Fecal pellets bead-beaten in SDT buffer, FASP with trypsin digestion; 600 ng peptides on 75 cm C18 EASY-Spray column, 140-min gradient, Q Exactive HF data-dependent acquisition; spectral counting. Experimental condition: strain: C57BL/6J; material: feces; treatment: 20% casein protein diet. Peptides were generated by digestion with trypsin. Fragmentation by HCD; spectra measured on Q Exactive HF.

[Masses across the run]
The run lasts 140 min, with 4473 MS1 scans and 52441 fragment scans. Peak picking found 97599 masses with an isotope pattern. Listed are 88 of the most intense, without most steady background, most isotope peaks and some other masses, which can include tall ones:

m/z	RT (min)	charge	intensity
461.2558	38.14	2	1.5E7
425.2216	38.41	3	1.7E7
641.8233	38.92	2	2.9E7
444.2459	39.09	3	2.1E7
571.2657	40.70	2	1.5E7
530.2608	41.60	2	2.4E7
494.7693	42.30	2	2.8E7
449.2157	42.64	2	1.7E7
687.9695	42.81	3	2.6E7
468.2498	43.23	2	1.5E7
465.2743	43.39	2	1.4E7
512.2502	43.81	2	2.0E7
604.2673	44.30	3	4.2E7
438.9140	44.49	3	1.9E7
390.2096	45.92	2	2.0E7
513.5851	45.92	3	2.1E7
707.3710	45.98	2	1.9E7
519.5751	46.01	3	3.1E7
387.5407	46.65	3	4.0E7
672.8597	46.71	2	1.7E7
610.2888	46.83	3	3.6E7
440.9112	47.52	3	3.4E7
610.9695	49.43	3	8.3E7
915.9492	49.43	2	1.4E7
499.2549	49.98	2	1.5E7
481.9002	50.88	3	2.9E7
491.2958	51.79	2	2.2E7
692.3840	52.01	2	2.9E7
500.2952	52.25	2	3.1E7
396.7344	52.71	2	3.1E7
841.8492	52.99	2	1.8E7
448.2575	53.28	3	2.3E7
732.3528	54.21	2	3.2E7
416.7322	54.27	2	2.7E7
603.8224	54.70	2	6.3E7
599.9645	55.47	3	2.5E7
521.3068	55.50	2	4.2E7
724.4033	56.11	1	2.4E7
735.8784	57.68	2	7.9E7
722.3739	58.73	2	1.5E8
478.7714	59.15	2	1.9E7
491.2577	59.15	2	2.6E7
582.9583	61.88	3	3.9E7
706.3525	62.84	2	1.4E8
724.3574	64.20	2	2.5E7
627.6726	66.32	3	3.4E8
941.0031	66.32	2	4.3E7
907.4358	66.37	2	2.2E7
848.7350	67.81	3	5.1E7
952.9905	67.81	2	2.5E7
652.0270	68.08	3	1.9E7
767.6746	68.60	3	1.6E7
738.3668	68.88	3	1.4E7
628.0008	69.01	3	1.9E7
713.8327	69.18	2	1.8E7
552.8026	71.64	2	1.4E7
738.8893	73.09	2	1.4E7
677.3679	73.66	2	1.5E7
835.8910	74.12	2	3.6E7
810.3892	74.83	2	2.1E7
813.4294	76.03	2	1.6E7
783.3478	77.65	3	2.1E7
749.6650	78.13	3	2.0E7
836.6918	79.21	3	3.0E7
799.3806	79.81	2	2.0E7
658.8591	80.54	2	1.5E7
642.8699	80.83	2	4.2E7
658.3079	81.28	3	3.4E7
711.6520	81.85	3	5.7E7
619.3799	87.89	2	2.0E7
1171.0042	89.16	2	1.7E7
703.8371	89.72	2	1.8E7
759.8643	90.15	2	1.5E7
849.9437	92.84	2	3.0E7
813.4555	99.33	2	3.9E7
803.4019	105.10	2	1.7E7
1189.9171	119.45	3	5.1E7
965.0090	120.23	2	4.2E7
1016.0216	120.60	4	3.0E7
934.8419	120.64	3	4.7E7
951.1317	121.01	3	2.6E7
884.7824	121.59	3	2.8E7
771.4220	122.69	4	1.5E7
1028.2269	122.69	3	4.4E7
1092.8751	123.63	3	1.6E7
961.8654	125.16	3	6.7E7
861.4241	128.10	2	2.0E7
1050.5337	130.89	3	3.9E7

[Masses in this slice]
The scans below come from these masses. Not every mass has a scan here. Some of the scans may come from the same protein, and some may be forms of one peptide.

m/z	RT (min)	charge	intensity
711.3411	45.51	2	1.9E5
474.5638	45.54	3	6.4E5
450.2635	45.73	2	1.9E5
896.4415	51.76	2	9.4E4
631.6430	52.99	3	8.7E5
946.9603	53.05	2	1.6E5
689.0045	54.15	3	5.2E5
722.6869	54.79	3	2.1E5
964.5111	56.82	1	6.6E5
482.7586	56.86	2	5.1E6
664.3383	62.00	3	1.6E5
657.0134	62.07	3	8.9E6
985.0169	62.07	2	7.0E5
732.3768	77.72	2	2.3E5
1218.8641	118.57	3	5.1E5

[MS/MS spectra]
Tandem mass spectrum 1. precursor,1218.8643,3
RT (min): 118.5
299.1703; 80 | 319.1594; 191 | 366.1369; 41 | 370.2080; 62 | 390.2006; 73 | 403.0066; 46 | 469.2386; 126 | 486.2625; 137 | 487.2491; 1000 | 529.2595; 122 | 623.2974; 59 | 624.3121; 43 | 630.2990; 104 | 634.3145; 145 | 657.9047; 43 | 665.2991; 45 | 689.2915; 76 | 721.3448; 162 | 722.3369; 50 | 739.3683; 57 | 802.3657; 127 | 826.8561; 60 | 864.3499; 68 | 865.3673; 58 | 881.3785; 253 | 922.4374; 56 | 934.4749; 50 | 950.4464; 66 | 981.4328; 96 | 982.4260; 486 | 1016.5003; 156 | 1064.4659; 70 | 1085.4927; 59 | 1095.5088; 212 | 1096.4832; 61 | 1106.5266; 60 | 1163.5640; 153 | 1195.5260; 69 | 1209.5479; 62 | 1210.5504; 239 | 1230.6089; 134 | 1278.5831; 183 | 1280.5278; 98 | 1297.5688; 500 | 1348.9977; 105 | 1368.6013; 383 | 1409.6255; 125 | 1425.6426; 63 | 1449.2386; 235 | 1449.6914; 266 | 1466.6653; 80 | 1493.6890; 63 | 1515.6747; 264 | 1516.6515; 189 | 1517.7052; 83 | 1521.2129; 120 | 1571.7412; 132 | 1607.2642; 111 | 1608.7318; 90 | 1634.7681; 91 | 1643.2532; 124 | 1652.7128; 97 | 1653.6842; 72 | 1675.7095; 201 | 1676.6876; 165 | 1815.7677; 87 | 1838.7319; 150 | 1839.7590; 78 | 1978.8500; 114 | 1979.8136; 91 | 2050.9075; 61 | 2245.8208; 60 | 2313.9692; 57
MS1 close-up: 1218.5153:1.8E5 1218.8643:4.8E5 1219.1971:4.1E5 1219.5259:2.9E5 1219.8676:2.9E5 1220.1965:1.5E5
ID: TIKDGDIC(cam)LFDMGGEYYC(cam)FASDITC(cam)SFPAN(deam)GK via the M+1 peak - 0.90
Fragment ions:
y3	319.1594
y4	390.2006
y5	487.2491
y6	634.3145
y7	721.3448
y8	881.3785
y9	982.4260
y10	1095.5088
y11	1210.5504
y12	1297.5688
y13	1368.6013
y14	1515.6747
y15	1675.7095
y16	1838.7319
b6	630.2990
b9	1016.5003
b10	1163.5640
b11	1278.5831
b12	1409.6255
b13	1466.6653
b15	1652.7128
b15++	826.8561
b16	1815.7677
b17	1978.8500
y8-NH3	864.3499
y12-NH3	1280.5278
b17-NH3++	981.4328

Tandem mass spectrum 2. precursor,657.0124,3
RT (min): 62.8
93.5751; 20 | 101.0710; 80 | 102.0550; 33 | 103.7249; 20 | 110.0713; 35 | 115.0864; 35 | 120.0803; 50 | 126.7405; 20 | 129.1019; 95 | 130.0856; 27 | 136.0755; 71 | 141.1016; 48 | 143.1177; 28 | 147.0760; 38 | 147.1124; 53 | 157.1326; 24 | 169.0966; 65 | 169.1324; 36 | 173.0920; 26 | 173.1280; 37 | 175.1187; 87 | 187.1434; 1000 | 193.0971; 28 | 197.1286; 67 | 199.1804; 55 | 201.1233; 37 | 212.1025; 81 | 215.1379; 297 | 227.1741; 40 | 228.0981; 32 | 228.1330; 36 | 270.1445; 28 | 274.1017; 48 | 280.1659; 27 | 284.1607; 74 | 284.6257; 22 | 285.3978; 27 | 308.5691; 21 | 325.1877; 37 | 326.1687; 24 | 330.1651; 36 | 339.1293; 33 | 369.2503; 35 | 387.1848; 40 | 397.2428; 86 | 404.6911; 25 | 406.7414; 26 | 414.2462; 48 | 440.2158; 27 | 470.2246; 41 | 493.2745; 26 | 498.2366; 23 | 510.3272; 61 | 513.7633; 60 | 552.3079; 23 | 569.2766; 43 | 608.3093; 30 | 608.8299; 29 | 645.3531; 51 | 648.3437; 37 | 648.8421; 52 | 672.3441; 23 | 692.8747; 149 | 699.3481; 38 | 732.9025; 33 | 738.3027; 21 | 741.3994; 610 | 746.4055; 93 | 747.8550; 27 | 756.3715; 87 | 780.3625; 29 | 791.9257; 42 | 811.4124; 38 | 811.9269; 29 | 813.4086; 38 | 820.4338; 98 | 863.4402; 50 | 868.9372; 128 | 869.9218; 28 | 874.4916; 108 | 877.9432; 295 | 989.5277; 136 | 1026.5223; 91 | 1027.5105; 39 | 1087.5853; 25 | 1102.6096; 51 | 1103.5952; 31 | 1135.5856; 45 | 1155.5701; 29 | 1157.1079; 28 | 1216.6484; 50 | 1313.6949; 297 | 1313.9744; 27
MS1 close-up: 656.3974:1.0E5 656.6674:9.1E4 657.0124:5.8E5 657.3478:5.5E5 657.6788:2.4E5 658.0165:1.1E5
ID: TLDGTPAPNIDKTELVER - 0.99
Fragment ions:
y1	175.1187
y5	645.3531
y6	746.4055
y7	874.4916
y8	989.5277
y9	1102.6096
y10	1216.6484
y10++	608.8299
y11	1313.6949
y12++	692.8747
y13++	741.3994
y14++	791.9257
y15++	820.4338
y16++	877.9432
b2	215.1379
b3	330.1651
b4	387.1848
y11-H2O++	648.3437
y11-NH3++	648.8421
y15-NH3++	811.9269
y16-H2O++	868.9372
b2-H2O	197.1286
b5-H2O	470.2246
a2	187.1434
PA-CO internal	141.1016
PA internal	169.0966
PN internal	212.1025
NI internal	228.1330
TPA internal	270.1445
DGT internal	274.1017
PNI internal	325.1877
PNID internal	440.2158
PAPNI internal	493.2745
Imm-E	102.0550

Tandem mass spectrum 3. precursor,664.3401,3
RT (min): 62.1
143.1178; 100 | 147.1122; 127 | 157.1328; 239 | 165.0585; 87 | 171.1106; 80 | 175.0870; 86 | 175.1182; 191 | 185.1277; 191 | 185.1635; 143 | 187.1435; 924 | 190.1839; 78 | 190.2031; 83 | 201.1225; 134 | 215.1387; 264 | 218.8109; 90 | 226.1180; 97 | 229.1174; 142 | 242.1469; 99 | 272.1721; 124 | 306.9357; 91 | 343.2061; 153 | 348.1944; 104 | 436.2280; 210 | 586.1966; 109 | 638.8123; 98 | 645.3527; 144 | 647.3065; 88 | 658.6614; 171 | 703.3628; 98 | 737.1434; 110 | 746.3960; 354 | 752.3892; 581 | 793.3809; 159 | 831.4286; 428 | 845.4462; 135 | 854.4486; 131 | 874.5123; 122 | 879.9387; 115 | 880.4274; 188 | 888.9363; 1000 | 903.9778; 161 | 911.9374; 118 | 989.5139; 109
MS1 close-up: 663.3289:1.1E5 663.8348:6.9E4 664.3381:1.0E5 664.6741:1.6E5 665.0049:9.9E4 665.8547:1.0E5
ID: TLDGTPAPNIDKTELVER, carrying a sodium ion in place of a proton (+21.982 Da) at an undetermined site - 0.40
Fragment ions:
y1	175.1182
y5	645.3527
y6	746.3960
y13++	752.3892
y15++	831.4286
y16++	888.9363
b2	215.1387
y16-H2O++	879.9387
y16-NH3++	880.4274
a2	187.1435
precursor-NH3+++	658.6614
LD-CO internal	201.1225
LD internal	229.1174

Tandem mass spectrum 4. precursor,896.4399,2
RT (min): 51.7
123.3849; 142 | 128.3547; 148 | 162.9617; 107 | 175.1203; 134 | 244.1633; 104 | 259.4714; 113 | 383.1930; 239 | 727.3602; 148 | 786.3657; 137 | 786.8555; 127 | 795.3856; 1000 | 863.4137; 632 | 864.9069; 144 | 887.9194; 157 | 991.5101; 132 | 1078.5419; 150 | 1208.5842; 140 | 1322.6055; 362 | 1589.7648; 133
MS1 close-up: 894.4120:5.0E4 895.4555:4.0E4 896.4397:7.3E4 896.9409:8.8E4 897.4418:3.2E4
ID: TTPAVDESKPWNQYR - 0.90
Fragment ions:
y1	175.1203
y6	863.4137
y7	991.5101
y8	1078.5419
y10	1322.6055
y13	1589.7648
y13++	795.3856
precursor-NH3++	887.9194
PAVD internal	383.1930

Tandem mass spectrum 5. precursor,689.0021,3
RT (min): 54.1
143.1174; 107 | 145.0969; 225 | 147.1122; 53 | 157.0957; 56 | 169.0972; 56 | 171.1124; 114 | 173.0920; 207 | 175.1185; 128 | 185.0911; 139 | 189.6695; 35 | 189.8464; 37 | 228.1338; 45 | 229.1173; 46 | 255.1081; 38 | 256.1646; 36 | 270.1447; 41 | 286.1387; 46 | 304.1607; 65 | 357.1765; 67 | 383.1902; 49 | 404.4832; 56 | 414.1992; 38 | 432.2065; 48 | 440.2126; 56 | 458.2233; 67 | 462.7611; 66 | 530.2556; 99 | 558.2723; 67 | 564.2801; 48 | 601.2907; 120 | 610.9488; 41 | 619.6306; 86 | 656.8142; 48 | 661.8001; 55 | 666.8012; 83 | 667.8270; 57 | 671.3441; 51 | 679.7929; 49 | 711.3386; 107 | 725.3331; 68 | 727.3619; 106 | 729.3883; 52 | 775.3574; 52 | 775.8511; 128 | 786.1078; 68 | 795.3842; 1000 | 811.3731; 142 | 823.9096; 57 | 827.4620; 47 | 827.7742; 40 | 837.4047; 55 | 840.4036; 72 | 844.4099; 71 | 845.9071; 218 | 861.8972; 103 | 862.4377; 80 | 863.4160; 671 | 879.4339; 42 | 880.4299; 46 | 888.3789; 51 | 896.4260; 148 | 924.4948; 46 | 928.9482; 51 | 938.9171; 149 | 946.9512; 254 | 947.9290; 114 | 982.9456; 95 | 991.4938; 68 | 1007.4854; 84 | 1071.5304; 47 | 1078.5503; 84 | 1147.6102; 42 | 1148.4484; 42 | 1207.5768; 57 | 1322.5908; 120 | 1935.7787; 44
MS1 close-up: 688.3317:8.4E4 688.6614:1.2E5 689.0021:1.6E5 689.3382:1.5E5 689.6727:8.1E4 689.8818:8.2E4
Compared with scan 4, this peptide measures about 273.12 Da heavier. Recurring here: that scan's y1, y6, y7, y8, y10 and y13++.
ID: TATTTPAVDESKPWNQYR - 0.99
Fragment ions:
y1	175.1185
y6	863.4160
y6++	432.2065
y7	991.4938
y8	1078.5503
y9	1207.5768
y10	1322.5908
y10++	661.8001
y11++	711.3386
y13++	795.3842
y14++	845.9071
y15++	896.4260
y16++	946.9512
b2	173.0920
y14-NH3++	837.4047
b4-H2O	357.1765
b5-H2O	458.2233
b9-H2O	840.4036
a2	145.0969
AV-CO internal	143.1174
PA internal	169.0972
AV internal	171.1124
TPA internal	270.1447
AVD internal	286.1387
PAVD internal	383.1902

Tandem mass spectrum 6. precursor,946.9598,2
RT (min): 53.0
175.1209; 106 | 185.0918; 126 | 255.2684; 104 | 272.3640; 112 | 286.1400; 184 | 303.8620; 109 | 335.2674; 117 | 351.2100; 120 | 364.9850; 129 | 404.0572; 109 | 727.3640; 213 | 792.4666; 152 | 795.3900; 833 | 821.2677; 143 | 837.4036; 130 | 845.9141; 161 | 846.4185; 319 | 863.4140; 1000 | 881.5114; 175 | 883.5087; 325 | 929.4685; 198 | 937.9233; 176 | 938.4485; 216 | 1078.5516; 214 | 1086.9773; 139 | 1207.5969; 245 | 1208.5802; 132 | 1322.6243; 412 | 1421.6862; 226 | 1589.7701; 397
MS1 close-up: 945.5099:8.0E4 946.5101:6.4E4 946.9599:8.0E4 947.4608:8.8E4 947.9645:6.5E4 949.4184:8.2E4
Against scan 4, the neutral mass is about 101.04 Da heavier. Shared peaks include scan 4's y1, y6, y8, y10, y13 and y13++.
ID: TTTPAVDESKPWNQYR - 0.99
Fragment ions:
y1	175.1209
y6	863.4140
y8	1078.5516
y9	1207.5969
y10	1322.6243
y11	1421.6862
y13	1589.7701
y13++	795.3900
y14++	845.9141
y14-NH3++	837.4036
b2-H2O	185.0918
b3-H2O	286.1400
precursor-NH3++	938.4485
y14++ M+1	846.4185

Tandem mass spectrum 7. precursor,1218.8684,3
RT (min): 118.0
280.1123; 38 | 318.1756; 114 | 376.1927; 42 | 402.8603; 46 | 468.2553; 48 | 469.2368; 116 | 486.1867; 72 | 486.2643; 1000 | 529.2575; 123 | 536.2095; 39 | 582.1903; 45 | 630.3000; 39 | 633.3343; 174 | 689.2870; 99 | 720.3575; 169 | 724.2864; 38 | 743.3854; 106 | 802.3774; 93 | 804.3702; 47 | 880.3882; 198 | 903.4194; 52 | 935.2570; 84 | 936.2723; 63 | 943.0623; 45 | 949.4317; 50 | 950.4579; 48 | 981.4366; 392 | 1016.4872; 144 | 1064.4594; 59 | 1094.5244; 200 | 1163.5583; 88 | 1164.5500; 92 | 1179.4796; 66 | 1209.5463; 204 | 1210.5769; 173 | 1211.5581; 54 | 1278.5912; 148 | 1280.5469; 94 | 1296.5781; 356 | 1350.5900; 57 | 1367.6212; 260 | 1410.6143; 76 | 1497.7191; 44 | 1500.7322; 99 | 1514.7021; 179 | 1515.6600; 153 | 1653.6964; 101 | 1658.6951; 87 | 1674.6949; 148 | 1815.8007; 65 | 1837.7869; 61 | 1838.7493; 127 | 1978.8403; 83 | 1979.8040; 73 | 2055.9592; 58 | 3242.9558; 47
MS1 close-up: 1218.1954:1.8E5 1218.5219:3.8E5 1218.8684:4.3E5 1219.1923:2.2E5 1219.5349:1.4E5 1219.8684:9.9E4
ID: TIKDGDIC(cam)LFDMGGEYYC(cam)FASDITC(cam)SFPANGK via the M+2 peak - 0.99
Fragment ions:
y3	318.1756
y5	486.2643
y6	633.3343
y7	720.3575
y8	880.3882
y9	981.4366
y10	1094.5244
y11	1209.5463
y12	1296.5781
y13	1367.6212
y14	1514.7021
y15	1674.6949
y16	1837.7869
b6	630.3000
b7	743.3854
b8	903.4194
b9	1016.4872
b10	1163.5583
b11	1278.5912
b16	1815.8007
b17	1978.8403
y5-NH3	469.2368
y13-NH3	1350.5900
y21-NH3++	1179.4796
C(cam)LFD internal	536.2095

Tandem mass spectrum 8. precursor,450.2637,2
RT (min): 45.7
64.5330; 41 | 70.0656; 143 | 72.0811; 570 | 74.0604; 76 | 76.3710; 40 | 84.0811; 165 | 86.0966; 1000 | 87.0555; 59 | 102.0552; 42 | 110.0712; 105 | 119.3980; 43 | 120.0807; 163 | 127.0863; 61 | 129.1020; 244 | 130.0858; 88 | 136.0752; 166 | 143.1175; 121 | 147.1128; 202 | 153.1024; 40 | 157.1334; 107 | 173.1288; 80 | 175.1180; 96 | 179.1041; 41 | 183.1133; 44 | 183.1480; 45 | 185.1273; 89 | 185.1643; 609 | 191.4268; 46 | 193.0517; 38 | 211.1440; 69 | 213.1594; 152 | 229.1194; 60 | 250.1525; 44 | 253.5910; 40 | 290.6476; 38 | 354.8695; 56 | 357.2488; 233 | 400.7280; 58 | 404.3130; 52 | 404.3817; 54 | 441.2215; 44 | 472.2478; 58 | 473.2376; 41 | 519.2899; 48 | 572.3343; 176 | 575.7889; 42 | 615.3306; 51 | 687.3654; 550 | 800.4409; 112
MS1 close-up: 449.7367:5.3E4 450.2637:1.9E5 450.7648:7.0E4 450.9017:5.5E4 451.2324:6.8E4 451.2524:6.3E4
ID: VLDSGAPIK - 0.90
Fragment ions:
y1	147.1128
y3	357.2488
y6	572.3343
y7	687.3654
y8	800.4409
y8++	400.7280
b2	213.1594
y1-H2O	129.1020
y1-NH3	130.0858
a2	185.1643
PI-CO internal	183.1480
PI internal	211.1440
LD internal	229.1194
Imm-P	70.0656
Imm-V	72.0811
Imm-K-NH3	84.0811
Imm-L/I	86.0966

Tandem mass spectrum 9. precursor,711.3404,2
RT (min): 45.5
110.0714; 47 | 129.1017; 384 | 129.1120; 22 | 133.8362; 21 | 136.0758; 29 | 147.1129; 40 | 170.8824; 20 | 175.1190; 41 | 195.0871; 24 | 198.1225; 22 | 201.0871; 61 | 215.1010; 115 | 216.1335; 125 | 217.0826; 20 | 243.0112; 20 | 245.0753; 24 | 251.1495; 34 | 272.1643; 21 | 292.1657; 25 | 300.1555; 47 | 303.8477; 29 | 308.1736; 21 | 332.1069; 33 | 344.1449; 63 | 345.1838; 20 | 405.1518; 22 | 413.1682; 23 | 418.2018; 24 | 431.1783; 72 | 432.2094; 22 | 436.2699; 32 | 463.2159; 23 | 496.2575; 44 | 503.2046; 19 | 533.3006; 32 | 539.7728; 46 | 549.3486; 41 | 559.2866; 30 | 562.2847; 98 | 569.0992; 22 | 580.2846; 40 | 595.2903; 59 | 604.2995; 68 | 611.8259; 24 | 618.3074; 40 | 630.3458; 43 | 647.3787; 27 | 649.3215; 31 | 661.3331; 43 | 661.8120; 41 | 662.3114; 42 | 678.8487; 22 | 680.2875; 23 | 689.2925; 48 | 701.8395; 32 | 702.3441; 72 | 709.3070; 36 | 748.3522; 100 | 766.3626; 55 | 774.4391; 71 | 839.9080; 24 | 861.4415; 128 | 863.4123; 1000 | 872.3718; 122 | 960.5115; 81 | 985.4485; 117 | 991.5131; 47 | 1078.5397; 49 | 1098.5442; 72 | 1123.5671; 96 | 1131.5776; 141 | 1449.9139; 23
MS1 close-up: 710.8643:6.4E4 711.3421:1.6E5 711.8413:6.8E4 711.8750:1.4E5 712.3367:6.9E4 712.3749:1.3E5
Compared with scan 4, the neutral mass is about 370.20 Da lighter. Recurring here: scan 4's y1, y6, y7 and y8.
ID: VDESKPWNQYR - 0.90
Fragment ions:
y1	175.1190
y4	580.2846
y5	766.3626
y6	863.4123
y6++	432.2094
y7	991.5131
y7++	496.2575
y8	1078.5397
y8++	539.7728
y9++	604.2995
y10++	661.8120
b2	215.1010
b3	344.1449
b4	431.1783
y9-H2O++	595.2903
b4-H2O	413.1682
precursor-H2O++	702.3441
SK-H2O internal	198.1225
SK internal	216.1335
ES internal	217.0826
DE internal	245.0753
DES internal	332.1069
Imm-R	129.1120
Imm-Y	136.0758
y10++ M+1	662.3114

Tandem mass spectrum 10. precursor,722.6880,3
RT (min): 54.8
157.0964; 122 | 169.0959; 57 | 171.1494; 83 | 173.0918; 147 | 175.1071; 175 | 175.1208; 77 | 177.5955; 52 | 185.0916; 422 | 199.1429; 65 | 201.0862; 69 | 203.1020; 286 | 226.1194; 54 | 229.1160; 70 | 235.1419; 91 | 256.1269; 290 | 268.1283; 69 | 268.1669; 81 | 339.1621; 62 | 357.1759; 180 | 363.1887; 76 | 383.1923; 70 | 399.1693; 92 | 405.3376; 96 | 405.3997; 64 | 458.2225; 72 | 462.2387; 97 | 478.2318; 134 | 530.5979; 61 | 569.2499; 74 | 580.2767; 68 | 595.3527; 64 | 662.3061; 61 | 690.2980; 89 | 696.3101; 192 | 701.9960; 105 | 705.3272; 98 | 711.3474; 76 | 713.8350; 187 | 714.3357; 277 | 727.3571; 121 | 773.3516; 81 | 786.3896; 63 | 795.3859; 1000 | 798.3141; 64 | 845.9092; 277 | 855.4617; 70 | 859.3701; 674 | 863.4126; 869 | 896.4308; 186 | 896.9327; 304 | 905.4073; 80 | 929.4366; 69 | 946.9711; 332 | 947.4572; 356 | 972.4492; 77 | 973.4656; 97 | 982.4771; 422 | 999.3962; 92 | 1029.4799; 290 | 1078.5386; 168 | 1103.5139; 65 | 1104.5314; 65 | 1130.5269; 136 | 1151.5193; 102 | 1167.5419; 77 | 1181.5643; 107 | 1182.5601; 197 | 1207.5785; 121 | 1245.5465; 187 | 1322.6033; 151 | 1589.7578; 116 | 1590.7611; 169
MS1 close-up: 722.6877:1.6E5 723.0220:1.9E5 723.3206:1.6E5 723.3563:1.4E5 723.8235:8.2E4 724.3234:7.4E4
Compared with scan 5, this peptide measures about 101.06 Da heavier. Recurring here: that scan's y6, y8, y9, y10, y11++, y13++, y14++ and y15++.
ID: TTATTTPAVDESKPWNQYR - 0.99
Fragment ions:
y1	175.1208
y4	580.2767
y6	863.4126
y8	1078.5386
y9	1207.5785
y10	1322.6033
y11++	711.3474
y13	1589.7578
y13++	795.3859
y14++	845.9092
y15++	896.4308
y17++	982.4771
b2	203.1020
y13-H2O++	786.3896
y17-H2O++	973.4656
b2-H2O	185.0916
b3-H2O	256.1269
b4-H2O	357.1759
b5-H2O	458.2225
b8-H2O	727.3571
a2	175.1071
PA internal	169.0959
TA internal	173.0918
PAV internal	268.1669
PAVD internal	383.1923
y15++ M+1	896.9327
y13 M+1	1590.7611

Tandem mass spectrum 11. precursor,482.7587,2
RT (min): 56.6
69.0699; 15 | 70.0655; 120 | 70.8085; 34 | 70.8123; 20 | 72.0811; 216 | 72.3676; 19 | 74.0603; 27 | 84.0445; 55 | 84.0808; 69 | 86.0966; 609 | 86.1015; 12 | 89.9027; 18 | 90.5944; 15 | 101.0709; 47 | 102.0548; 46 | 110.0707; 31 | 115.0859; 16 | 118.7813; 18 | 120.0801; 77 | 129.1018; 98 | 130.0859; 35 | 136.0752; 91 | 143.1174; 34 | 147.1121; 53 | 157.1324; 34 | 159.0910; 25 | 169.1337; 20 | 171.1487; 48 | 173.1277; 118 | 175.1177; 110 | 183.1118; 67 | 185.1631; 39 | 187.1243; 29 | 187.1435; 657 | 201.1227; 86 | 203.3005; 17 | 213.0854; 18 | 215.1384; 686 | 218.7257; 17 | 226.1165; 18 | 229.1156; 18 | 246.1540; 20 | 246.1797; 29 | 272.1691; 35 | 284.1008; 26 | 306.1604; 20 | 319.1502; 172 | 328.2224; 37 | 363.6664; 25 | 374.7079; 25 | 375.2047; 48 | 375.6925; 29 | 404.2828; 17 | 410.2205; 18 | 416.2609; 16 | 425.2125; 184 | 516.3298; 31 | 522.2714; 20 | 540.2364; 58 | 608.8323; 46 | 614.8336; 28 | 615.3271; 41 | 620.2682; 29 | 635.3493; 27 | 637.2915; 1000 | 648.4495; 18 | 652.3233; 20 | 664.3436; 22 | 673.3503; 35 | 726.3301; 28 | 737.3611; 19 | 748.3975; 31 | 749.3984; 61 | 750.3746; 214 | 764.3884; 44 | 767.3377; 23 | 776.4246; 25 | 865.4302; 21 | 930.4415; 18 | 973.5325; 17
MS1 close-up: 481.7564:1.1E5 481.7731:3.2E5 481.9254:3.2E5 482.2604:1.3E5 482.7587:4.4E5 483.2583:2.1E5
ID: TLIPDSYR - 0.90; else TLLPDSYR - 0.05
The sequence fits with Ile and with Leu.
Fragment ions (top candidate):
y1	175.1177
y3	425.2125
y4	540.2364
y5	637.2915
y5++	319.1502
y6	750.3746
y6++	375.6925
b2	215.1384
b3	328.2224
y5-NH3	620.2682
a1	74.0603
a2	187.1435
PD internal	213.0854
Imm-P	70.0655
Imm-L/I	86.0966
Imm-Y	136.0752

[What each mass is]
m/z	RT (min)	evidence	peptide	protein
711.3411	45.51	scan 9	VDESKPWNQYR	Anpep
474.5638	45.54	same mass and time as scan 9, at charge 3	VDESKPWNQYR	Anpep
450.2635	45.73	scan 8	VLDSGAPIK	Atp5f1b
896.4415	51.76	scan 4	TTPAVDESKPWNQYR	Anpep
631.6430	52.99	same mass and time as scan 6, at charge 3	TTTPAVDESKPWNQYR	Anpep
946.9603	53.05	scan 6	TTTPAVDESKPWNQYR	Anpep
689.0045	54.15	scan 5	TATTTPAVDESKPWNQYR	Anpep
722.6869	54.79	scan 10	TTATTTPAVDESKPWNQYR	Anpep
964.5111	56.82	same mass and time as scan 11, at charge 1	TLIPDSYR	Anpep
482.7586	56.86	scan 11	TLIPDSYR	Anpep
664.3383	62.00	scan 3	TLDGTPAPNIDKTELVER plus a sodium ion in place of a proton (+21.982 Da), site not determined (only a guess)	Anpep, if the peptide is right
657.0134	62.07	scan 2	TLDGTPAPNIDKTELVER	Anpep
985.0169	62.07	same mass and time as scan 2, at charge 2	TLDGTPAPNIDKTELVER	Anpep
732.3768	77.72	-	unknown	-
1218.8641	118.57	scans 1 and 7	TIKDGDIC(cam)LFDMGGEYYC(cam)FASDITC(cam)SFPANGK via the M+2 peak	Pepd

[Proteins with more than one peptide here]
- Scans 2, 4, 5, 6, 9, 10 and 11: 7 peptides of Aminopeptidase N (Anpep, P97449, Mus musculus). These scans cover residues 57-75, 79-86 and 141-158 of its 966 residues. Scan 3 may belong here too.